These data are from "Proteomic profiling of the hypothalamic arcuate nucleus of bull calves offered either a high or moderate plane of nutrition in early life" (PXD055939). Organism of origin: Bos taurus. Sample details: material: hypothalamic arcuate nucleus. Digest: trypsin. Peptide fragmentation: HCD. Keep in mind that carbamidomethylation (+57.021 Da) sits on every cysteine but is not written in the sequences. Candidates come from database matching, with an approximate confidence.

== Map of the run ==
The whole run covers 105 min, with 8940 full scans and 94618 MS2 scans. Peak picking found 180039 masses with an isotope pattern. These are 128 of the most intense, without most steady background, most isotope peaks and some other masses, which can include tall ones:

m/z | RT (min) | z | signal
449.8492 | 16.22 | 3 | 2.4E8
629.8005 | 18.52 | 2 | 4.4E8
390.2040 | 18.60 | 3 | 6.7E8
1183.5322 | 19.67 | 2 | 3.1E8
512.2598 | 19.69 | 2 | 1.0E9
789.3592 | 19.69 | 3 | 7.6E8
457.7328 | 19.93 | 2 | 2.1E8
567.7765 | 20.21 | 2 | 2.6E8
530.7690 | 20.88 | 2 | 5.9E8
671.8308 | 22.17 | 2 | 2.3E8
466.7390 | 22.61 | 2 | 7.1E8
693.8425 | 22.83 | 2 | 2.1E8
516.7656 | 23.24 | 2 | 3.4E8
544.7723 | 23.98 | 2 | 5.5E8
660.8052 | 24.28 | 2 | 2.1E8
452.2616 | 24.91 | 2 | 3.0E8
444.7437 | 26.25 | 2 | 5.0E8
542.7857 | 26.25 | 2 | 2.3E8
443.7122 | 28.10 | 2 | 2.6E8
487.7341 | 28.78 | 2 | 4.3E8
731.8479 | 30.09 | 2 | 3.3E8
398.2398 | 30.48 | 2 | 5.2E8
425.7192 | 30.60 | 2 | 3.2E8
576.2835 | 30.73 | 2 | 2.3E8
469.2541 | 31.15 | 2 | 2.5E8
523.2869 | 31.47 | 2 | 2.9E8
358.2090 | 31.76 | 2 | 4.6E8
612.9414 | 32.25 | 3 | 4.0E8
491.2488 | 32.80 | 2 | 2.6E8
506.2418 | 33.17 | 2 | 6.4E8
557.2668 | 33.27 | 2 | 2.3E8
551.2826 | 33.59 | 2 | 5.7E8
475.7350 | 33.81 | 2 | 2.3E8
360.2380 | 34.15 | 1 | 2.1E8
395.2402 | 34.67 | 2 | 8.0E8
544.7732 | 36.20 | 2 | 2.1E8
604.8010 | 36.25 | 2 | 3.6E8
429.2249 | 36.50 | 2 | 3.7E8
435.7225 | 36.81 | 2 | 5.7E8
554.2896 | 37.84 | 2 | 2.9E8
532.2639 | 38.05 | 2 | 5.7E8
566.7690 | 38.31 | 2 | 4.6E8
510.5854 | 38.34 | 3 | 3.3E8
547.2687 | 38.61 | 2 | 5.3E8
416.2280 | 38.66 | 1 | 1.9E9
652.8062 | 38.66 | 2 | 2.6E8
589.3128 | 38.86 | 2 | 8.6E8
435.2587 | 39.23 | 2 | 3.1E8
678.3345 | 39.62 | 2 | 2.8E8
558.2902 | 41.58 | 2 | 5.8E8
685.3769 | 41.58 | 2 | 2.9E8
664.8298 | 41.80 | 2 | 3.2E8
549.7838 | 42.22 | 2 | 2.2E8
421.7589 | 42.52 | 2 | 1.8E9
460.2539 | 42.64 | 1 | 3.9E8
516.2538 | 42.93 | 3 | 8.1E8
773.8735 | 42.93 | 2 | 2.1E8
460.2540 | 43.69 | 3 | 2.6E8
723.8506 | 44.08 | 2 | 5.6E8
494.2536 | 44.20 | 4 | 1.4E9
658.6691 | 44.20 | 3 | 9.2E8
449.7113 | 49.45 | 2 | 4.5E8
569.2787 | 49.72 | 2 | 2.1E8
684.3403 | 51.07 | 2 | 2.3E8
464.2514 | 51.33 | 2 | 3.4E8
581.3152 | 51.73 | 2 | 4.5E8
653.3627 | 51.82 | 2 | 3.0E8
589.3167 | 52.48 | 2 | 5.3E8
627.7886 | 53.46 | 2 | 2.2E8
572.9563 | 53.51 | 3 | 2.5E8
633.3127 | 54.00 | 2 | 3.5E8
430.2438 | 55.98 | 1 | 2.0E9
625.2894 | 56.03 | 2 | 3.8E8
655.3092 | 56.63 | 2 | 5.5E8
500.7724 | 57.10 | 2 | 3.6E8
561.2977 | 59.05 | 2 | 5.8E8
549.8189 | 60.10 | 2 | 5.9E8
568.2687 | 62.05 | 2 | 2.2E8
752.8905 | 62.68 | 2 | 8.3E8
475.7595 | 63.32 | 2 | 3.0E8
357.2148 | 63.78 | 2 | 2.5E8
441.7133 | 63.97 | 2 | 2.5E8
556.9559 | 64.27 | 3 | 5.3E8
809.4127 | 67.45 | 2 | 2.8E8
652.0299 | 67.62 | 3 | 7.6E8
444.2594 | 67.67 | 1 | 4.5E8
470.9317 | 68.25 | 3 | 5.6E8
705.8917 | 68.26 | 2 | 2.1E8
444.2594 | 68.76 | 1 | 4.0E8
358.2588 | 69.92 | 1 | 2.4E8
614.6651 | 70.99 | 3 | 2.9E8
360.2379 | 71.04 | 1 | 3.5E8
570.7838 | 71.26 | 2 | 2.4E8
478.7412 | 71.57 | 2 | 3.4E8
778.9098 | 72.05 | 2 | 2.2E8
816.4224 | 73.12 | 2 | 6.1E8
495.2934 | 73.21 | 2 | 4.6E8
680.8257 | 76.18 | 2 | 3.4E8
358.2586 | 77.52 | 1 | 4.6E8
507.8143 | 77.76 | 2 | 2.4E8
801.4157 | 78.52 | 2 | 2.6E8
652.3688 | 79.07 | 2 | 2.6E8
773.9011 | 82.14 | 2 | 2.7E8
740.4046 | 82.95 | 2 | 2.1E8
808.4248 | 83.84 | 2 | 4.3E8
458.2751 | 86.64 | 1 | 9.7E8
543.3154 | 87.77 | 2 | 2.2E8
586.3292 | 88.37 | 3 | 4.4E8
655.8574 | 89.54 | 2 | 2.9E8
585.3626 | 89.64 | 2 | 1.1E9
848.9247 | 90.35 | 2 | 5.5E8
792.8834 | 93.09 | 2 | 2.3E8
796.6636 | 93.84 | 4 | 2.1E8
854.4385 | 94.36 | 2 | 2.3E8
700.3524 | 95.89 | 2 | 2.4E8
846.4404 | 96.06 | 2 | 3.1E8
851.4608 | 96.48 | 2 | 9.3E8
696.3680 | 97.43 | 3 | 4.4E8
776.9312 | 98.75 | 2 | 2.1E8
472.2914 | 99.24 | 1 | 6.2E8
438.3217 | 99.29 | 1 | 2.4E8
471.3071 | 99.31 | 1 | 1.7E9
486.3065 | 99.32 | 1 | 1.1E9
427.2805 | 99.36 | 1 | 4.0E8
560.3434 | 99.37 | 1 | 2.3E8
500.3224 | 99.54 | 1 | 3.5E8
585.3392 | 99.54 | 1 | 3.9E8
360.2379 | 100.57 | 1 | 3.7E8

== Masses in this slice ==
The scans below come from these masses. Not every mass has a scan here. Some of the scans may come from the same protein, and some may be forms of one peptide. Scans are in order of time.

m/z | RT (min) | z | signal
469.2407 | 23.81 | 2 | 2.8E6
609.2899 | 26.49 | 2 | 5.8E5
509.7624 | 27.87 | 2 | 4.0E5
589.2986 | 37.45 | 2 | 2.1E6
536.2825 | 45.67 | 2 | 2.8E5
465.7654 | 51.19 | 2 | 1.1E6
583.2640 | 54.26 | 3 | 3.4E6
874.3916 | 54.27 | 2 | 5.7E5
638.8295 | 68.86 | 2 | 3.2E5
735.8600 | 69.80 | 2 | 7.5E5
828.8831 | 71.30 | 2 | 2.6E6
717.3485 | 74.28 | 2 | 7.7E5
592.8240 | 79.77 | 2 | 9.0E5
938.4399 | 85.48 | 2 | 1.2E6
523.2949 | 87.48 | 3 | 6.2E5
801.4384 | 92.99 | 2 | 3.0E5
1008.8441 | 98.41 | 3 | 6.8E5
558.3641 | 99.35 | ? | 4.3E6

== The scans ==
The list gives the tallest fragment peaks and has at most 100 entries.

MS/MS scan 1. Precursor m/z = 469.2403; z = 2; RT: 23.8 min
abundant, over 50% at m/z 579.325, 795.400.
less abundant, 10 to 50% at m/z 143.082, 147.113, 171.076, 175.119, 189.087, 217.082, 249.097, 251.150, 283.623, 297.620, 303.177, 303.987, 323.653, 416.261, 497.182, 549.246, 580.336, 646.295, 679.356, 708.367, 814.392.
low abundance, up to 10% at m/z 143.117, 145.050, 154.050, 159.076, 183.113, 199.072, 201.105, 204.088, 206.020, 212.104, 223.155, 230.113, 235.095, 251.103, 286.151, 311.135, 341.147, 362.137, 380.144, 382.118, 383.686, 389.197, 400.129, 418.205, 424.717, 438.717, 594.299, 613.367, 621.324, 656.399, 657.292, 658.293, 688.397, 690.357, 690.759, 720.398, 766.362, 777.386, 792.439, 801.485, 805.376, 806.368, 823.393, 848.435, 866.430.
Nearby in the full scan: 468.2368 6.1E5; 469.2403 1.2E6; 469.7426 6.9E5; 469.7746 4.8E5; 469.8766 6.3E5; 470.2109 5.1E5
Rank 1: AASEYIQR
Match probability: 99%
Close rivals: none close
Fragment annotation:
mz,ion
143.082,b2
159.076,internal-AS
175.119,y1
189.087,internal-SE-CO
199.072,internal-SE-H2O
212.104,b3-H2O
217.082,internal-SE
230.113,b3
286.151,y2-NH3
303.177,y2
341.147,b4-H2O
362.137,internal-SEY-H2O
380.144,internal-SEY
389.197,y6-H2O++
416.261,y3
424.717,y7-H2O++
579.325,y4
690.357,y5-H2O
708.367,y5
777.386,y6-H2O
795.400,y6
866.430,y7
Probably mixed in: HM[Oxidation]DPPPAPMQDR, charge 3, m/z 469.88; its peaks: b3 400.129, y3 418.205, b4 497.182, y4 549.246, y5 646.295, y7 814.392

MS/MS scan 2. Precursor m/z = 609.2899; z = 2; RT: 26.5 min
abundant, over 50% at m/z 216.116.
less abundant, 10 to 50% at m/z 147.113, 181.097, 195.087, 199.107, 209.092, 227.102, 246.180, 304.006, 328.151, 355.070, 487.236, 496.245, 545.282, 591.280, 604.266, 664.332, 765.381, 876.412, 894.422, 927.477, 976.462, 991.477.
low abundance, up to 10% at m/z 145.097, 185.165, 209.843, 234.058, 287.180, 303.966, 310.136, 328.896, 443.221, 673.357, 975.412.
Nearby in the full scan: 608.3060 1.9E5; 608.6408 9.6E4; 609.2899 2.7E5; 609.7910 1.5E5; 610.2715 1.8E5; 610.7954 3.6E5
Rank 1: EPPETGM[Oxidation]DVVK
Match probability: 99%
Close rivals: none close
Fragment annotation:
mz,ion
147.113,y1
199.107,a2
209.092,b2-H2O
227.102,b2
246.180,y2
328.151,internal-PET
487.236,y9-H2O++
496.245,y9++
664.332,y6
765.381,y7
876.412,y8-H2O
894.422,y8
927.477,y9-CH4SO
991.477,y9

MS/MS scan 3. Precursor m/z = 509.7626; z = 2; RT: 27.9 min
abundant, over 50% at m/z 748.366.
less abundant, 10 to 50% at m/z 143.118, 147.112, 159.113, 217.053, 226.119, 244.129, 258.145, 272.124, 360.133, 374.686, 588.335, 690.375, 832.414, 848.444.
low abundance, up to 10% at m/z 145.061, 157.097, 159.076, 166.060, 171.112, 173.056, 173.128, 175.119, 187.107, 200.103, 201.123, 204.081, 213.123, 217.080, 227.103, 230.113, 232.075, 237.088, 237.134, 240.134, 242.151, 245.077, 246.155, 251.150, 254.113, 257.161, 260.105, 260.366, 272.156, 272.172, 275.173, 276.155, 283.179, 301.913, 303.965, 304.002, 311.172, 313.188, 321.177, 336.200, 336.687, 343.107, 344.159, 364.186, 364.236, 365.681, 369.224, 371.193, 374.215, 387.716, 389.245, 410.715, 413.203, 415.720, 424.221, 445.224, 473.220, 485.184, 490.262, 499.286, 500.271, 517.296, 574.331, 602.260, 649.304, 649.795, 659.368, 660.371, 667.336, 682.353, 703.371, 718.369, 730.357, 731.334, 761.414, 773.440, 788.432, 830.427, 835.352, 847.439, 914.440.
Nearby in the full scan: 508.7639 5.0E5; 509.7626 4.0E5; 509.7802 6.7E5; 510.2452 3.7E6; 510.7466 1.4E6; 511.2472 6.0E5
Rank 1: SVEESLQAR
Match probability: 90%
Close rivals: none close
Fragment annotation:
mz,ion
159.113,a2
175.119,y1
187.107,b2
246.155,y2
374.215,y3
574.331,y5
703.371,y6
832.414,y7
Probably mixed in: GLSATVTGGQK, charge 2, m/z 509.78; its peaks: y1 147.112, b2 171.112, b3 258.145, y2 275.173, y5 490.262, y7 690.375, y8 761.414, y9 848.444

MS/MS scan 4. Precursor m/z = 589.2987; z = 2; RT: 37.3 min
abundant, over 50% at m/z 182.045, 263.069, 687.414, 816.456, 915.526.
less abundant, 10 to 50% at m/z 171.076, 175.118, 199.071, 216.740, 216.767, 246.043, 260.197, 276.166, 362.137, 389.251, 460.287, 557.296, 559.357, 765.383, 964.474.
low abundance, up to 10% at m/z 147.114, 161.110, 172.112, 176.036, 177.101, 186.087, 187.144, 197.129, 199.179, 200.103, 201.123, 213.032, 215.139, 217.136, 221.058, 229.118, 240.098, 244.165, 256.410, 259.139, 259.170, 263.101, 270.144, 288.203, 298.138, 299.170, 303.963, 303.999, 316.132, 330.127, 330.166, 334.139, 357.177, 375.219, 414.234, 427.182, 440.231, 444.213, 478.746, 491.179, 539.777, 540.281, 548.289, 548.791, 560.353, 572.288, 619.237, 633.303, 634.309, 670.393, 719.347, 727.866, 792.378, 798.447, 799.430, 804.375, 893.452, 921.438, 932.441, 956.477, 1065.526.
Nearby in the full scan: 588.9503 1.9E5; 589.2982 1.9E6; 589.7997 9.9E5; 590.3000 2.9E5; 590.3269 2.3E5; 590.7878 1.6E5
Rank 1: DM[Oxidation]VEQVAITR
Match probability: 99%
Close rivals: none close
Fragment annotation:
mz,ion
175.118,y1
199.071,b2-CH4SO
201.123,internal-VE-CO
229.118,internal-VE
259.139,y2-NH3
263.069,b2
276.166,y2
298.138,b3-CH4SO
299.170,internal-QVA
334.139,a3
357.177,internal-VEQ
362.137,b3
389.251,y3
427.182,b4-CH4SO
460.287,y4
491.179,b4
557.296,precursor-CH4SO++
559.357,y5
619.237,b5
670.393,y6-NH3
687.414,y6
798.447,y7-H2O
799.430,y7-NH3
816.456,y7
915.526,y8
Probably mixed in: ITAQGQYELR, charge 2, m/z 589.81; its peaks: b2 215.139, y2 288.203, b4 414.234, y6 765.383, y7 893.452, y9 1065.526

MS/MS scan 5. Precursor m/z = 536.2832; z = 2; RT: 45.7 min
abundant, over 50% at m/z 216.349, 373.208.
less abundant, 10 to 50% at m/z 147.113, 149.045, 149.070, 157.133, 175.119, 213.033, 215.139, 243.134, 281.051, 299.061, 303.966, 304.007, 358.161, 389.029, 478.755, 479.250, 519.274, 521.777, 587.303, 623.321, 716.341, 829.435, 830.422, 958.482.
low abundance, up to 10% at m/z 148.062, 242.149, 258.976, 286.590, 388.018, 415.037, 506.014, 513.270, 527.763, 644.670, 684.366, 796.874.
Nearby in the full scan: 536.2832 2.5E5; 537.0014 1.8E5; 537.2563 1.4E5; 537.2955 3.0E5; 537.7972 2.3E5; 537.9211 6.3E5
Rank 1: IELEDVPEK
Match probability: 99%
Close rivals: none close
Fragment annotation:
mz,ion
147.113,y1
215.139,a2
243.134,b2
358.161,internal-LED
373.208,y3
587.303,y5
716.341,y6
829.435,y7
958.482,y8

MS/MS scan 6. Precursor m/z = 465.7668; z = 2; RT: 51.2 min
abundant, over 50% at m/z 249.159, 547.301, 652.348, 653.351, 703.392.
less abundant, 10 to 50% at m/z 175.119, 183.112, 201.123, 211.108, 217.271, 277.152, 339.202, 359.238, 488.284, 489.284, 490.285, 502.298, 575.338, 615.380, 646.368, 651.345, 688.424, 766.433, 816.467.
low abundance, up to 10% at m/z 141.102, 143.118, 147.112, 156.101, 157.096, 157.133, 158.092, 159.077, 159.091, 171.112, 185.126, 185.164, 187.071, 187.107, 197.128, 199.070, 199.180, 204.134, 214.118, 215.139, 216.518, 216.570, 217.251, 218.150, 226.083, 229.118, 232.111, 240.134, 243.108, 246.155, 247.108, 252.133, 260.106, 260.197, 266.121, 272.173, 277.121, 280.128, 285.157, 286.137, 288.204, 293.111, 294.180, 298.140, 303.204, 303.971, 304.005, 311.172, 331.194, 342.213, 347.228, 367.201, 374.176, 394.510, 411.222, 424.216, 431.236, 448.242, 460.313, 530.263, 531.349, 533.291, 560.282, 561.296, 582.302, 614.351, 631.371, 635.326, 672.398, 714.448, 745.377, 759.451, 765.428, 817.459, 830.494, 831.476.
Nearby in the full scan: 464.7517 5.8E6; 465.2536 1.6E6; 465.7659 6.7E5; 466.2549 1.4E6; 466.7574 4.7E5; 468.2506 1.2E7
Rank 1: NQIDISLK
Match probability: 90%
Close rivals: none close
Fragment annotation:
mz,ion
147.112,y1
226.083,b2-NH3
243.108,b2
260.197,y2
347.228,y3
460.313,y4
575.338,y5
688.424,y6

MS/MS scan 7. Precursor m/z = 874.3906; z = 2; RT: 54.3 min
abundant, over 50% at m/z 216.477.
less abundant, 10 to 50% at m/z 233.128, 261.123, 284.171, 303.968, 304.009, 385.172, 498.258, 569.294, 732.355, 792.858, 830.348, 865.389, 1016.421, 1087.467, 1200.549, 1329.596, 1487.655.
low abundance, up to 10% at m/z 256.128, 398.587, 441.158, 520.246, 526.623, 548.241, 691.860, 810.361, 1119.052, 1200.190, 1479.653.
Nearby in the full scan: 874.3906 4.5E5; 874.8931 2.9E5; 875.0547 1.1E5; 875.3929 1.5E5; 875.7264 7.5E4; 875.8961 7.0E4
Rank 1: YPSAELAWCQEEHK
Match probability: 99%
Close rivals: none close
Fragment annotation:
mz,ion
233.128,a2
256.128,internal-PSA
261.123,b2
284.171,y2
385.172,internal-PSAE
498.258,internal-PSAEL
548.241,b5
569.294,internal-PSAELA
732.355,b7
792.858,y13++
830.348,y6
865.389,precursor-H2O++
1016.421,y7
1087.467,y8
1200.549,y9
1329.596,y10
1487.655,y12

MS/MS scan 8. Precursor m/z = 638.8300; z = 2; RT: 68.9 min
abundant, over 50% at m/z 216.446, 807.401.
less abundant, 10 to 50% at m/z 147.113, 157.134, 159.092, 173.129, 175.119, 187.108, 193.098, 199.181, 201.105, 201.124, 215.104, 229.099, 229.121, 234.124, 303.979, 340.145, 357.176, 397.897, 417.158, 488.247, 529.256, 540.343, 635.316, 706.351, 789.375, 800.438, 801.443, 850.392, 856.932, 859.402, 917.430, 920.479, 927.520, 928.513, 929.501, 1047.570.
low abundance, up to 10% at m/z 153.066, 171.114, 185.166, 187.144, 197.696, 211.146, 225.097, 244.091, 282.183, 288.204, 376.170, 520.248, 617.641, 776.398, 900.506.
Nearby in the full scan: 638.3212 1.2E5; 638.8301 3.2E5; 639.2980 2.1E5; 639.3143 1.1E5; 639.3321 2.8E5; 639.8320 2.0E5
Rank 1: DIQLTAFPSER
Match probability: 99%
Close rivals: none close
Fragment annotation:
mz,ion
175.119,y1
201.124,a2
229.121,b2
340.145,b3-NH3
357.176,b3
488.247,y4
635.316,y5
706.351,y6
807.401,y7
920.479,y8

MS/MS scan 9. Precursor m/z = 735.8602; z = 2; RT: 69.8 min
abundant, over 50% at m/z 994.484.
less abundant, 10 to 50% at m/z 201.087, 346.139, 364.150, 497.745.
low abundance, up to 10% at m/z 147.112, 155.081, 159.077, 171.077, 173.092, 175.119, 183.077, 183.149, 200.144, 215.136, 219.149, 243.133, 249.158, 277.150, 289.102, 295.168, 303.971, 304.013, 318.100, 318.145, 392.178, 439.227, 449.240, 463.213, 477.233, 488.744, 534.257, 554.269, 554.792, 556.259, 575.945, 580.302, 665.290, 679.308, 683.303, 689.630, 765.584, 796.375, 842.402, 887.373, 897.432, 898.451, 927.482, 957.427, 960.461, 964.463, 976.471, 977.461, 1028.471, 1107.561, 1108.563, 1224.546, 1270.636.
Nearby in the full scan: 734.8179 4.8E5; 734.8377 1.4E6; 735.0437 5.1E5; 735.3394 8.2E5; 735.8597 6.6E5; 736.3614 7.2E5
Rank 1: EAYLPTIEDTYR
Match probability: 99%
Close rivals: none close
Fragment annotation:
mz,ion
173.092,a2
175.119,y1
183.077,b2-H2O
201.087,b2
243.133,internal-IE
346.139,b3-H2O
364.150,b3
439.227,y3
449.240,a4
477.233,b4
488.744,y8-H2O++
497.745,y8++
556.259,internal-PTIED
665.290,y5-H2O
683.303,y5
796.375,y6
897.432,y7
976.471,y8-H2O
977.461,y8-NH3
994.484,y8
1107.561,y9
1108.563,y9 iso1
1270.636,y10

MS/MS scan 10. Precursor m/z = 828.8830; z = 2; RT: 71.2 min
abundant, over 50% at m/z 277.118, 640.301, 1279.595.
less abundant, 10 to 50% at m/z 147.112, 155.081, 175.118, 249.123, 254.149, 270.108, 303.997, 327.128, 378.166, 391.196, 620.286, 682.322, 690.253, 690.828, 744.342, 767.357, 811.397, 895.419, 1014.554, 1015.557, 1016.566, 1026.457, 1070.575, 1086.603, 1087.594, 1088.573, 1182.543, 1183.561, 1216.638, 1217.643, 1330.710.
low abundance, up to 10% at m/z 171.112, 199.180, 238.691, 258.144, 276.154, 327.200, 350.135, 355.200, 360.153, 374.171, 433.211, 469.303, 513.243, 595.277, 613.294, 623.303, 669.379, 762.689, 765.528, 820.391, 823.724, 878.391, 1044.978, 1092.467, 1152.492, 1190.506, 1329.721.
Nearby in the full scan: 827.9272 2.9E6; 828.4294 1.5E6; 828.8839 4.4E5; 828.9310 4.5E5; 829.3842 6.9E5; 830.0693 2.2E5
Rank 1: FETPGVMQFTNEEK
Match probability: 99%
Close rivals: none close
Fragment annotation:
mz,ion
147.112,y1
155.081,internal-PG
249.123,a2
254.149,internal-PGV
258.144,y2-H2O
276.154,y2
277.118,b2
360.153,b3-H2O
378.166,b3
613.294,b6-H2O
620.286,y5
640.301,y11++
690.828,y12++
744.342,b7-H2O
767.357,y6
878.391,y7-NH3
895.419,y7
1026.457,y8
1182.543,y10
1279.595,y11

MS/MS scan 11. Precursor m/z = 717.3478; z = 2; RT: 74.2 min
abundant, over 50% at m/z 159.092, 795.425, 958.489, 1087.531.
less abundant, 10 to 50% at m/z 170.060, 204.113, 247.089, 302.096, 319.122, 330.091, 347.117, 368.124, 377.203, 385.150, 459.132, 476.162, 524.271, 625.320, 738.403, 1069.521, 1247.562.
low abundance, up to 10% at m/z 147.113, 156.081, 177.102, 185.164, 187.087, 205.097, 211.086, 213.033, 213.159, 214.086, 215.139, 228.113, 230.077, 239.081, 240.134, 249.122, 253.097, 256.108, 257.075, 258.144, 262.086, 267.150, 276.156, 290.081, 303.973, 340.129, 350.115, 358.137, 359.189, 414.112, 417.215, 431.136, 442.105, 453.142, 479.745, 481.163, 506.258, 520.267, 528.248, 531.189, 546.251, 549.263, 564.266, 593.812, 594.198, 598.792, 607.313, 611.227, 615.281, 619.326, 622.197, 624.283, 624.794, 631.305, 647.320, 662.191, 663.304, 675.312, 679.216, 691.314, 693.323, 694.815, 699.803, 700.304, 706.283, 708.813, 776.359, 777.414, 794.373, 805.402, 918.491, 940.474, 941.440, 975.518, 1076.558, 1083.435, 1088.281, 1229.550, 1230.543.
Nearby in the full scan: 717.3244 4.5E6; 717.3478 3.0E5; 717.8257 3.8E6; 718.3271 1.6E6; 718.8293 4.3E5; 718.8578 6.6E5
Rank 1: DNQTGLWTELEK
Match probability: 99%
Close rivals: none close
Fragment annotation:
mz,ion
147.113,y1
159.092,immonium W
230.077,b2
258.144,y2-H2O
276.156,y2
340.129,b3-H2O
358.137,b3
479.745,y8-NH3++
593.812,y10-H2O++
619.326,y5
805.402,y6
918.491,y7
958.489,y8-NH3
975.518,y8
1076.558,y9
Probably mixed in: WCEYGLTFTEK, charge 2, m/z 717.32; its peaks: b2 347.117, y3 377.203, b3 476.162, y4 524.271, y5 625.320, y6 738.403, y7 795.425, y9 1087.531, y10 1247.562

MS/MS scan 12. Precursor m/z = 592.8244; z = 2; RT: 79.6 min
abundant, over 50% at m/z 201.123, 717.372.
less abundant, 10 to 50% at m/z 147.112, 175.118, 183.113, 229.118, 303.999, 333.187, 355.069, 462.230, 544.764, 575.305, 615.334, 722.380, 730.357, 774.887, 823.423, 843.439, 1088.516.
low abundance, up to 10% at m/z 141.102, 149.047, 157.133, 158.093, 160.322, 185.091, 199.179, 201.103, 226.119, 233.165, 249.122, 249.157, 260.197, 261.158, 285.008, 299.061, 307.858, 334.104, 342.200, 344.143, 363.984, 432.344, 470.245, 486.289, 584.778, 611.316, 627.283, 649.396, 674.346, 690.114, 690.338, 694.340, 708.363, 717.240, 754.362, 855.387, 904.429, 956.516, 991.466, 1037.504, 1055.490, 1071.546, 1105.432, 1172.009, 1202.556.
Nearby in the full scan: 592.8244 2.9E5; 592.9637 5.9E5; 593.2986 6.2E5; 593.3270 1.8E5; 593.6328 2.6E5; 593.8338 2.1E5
Rank 1: IDILDPEELK
Match probability: 99%
Close rivals: none close
Fragment annotation:
mz,ion
147.112,y1
201.123,a2
229.118,b2
260.197,y2
342.200,b3
470.245,y8-NH3++
615.334,y5
730.357,y6
843.439,y7
956.516,y8
1071.546,y9

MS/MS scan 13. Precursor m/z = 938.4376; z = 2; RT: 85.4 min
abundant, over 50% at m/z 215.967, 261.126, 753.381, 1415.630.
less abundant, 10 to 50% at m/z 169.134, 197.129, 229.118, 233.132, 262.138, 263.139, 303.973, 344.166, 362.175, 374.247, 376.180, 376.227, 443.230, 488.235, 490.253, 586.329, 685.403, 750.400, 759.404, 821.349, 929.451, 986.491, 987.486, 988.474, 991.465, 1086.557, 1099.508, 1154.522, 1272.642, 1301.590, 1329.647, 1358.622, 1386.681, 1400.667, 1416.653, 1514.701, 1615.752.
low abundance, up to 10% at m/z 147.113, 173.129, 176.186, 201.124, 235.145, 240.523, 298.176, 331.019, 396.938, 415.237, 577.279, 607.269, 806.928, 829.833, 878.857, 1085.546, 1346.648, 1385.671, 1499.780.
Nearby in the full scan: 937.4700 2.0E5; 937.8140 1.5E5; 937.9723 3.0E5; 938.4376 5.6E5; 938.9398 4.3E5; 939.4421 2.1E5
Rank 1: M[Oxidation]LTVGGFYGLDESDLDK
Match probability: 99%
Close rivals: none close
Fragment annotation:
mz,ion
147.113,y1
173.129,internal-TV-CO
197.129,b2-CH4SO
201.124,internal-TV
229.118,internal-LD
233.132,a2
261.126,b2
262.138,y2
298.176,b3-CH4SO
344.166,b3-H2O
362.175,b3
443.230,b4-H2O
490.253,y4
577.279,y5
821.349,y7
991.465,y9
1154.522,y10
1301.590,y11
1358.622,y12
1415.630,y13
1514.701,y14
1615.752,y15

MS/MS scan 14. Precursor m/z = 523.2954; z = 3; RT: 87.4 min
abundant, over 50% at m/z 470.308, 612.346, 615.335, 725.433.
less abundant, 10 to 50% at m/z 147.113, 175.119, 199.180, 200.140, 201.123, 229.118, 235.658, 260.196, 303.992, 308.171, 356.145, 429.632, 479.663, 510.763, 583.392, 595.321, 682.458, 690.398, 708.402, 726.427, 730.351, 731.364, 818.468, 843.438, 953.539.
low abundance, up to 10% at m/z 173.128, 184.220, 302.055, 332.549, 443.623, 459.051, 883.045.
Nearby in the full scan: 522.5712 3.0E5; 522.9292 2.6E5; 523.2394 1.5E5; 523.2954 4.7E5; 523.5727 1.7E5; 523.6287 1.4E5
Compared with scan 12, this peptide measures about 383.23 Da heavier. Shared peaks include scan 12's y1, y2, y5, y6 and y7. Shifted by that mass: scan 12's b2 to 612.346 (b5 here), b3 to 725.433 (b6 here).
Rank 1: NLRIDILDPEELK
Match probability: 99%
Close rivals: none close
Fragment annotation:
mz,ion
147.113,y1
200.140,a2
201.123,internal-ID-CO
229.118,internal-ID
260.196,y2
308.171,y5++
356.145,internal-PEE
595.321,b5-NH3
612.346,b5
615.335,y5
708.402,b6-NH3
725.433,b6
730.351,y6
843.438,y7
953.539,b8

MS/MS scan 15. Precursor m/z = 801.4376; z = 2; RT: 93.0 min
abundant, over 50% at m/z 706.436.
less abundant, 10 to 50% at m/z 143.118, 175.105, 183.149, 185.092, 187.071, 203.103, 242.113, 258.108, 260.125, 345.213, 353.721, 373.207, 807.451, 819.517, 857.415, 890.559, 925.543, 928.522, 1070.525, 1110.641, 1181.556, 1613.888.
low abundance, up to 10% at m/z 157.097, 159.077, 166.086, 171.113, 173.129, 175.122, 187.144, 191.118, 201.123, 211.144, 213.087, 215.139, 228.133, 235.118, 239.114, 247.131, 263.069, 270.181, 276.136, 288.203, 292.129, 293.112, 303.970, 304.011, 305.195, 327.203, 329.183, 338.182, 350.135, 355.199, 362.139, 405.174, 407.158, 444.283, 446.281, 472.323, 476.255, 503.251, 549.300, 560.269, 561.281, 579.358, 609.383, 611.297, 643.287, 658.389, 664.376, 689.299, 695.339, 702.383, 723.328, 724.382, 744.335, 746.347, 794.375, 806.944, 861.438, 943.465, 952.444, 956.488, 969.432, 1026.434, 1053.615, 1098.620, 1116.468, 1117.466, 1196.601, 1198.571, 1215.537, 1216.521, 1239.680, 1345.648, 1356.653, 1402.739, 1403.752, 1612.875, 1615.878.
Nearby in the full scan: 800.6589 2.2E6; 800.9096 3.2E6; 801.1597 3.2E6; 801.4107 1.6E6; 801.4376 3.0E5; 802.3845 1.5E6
Rank 1: GAVFEGLGNVAAVELR
Match probability: 90%
Close rivals: none close
Fragment annotation:
mz,ion
175.122,y1
228.133,b3
288.203,y2
658.389,y6
928.522,y9
1098.620,y11
Probably mixed in: TTGIVM[Oxidation]DSGDGVTHTVPIYEGYALPHAILR, charge 4, m/z 800.66; its peaks: b2 203.103, b3 260.125, b4 373.207, y4 472.323, y5 609.383, y6 706.436, y7 819.517, y8 890.559, y9 1053.615, y10 1110.641, y11 1239.680, y12 1402.739, y14 1612.875

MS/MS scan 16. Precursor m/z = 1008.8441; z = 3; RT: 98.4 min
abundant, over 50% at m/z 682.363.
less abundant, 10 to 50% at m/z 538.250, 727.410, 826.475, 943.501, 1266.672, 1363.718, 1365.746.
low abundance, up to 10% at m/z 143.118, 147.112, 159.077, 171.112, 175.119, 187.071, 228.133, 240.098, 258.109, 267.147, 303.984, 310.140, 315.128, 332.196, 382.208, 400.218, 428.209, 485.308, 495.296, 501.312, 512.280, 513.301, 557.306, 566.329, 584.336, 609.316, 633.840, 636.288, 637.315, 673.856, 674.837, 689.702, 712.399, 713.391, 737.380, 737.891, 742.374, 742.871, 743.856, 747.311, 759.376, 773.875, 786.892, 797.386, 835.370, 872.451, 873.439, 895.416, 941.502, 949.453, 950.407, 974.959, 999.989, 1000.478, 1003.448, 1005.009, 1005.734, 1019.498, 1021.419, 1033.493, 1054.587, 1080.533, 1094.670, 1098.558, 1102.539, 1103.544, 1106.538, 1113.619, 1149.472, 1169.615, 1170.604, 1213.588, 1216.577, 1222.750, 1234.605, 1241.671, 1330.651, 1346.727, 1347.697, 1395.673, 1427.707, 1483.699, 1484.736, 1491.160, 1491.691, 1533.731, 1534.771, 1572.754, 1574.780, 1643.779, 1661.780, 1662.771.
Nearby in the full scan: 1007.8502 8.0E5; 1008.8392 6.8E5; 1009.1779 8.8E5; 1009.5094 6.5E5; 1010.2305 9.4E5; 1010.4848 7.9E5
Rank 1: LGGTALAQCFSQLGEQPPDLDVPENLVR
Match probability: 99%
Close rivals: none close
Fragment annotation:
mz,ion
143.118,a2
159.077,internal-GT
171.112,b2
175.119,y1
187.071,internal-GE
228.133,b3
240.098,internal-EQ-H2O
258.109,internal-EQ
310.140,internal-PPD
315.128,internal-GEQ
382.208,b5-H2O
400.218,b5
485.308,a6
495.296,b6-H2O
501.312,y4
513.301,b6
538.250,internal-PPDLD
566.329,b7-H2O
584.336,b7
633.840,y11++
637.315,internal-PPDLDV
673.856,y12-NH3++
682.363,y12++
712.399,b8
727.410,y6
737.380,y13-H2O++
826.475,y7
941.502,y8
1019.498,b10
1054.587,y9
1106.538,b11
1169.615,y10
1216.577,b12-H2O
1266.672,y11
1330.651,b13-NH3
1363.718,y12
1427.707,y26++
1533.731,b15
1643.779,b16-H2O
1661.780,b16
1662.771,b16 iso1

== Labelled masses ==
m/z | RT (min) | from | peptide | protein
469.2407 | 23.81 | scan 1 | AASEYIQR | PFAS
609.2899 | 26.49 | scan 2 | EPPETGM[Oxidation]DVVK | PFAS
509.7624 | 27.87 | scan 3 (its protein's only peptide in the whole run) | SVEESLQAR | CIB1 (rests on one peptide)
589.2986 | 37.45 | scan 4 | DM[Oxidation]VEQVAITR | OGDH
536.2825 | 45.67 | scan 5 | IELEDVPEK | RNMT
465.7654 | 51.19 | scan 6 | NQIDISLK | GLMN
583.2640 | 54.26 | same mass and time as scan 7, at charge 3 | YPSAELAWCQEEHK | OGDH
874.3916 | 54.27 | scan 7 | YPSAELAWCQEEHK | OGDH
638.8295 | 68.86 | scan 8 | DIQLTAFPSER | VCAM1
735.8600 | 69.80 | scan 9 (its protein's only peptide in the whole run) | EAYLPTIEDTYR | DIRAS3 (rests on one peptide)
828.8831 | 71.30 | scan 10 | FETPGVMQFTNEEK | OGDH
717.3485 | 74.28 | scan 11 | DNQTGLWTELEK | GLMN
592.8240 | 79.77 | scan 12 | IDILDPEELK | PBDC1
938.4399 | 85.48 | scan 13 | M[Oxidation]LTVGGFYGLDESDLDK | a variant or close relative of OGDH
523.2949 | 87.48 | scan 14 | NLRIDILDPEELK | PBDC1
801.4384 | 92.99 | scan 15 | GAVFEGLGNVAAVELR | C19H17orf75
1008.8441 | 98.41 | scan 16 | LGGTALAQCFSQLGEQPPDLDVPENLVR | PFAS
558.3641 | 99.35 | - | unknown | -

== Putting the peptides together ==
- Scans 1, 2 and 16: 3 peptides of Phosphoribosylformylglycinamidine synthase (PFAS, F1N4K1). These scans cover residues 46-53, 470-480 and 892-919 of its 1367 residues.
- Scans 4, 7, 10 and 13: 4 peptides of 2-oxoglutarate dehydrogenase complex component E1 (OGDH, Q148N0) or of its close relatives.
- Scans 6 and 11: 2 peptides of Glomulin, FKBP associated protein (GLMN, E1BA27). These scans cover residues 427-434 and 489-500 of its 592 residues.
- Scans 12 and 14: 2 peptides of Polysaccharide biosynthesis domain containing 1 (PBDC1, F1MV85). These scans cover residues 81-93 of its 219 residues.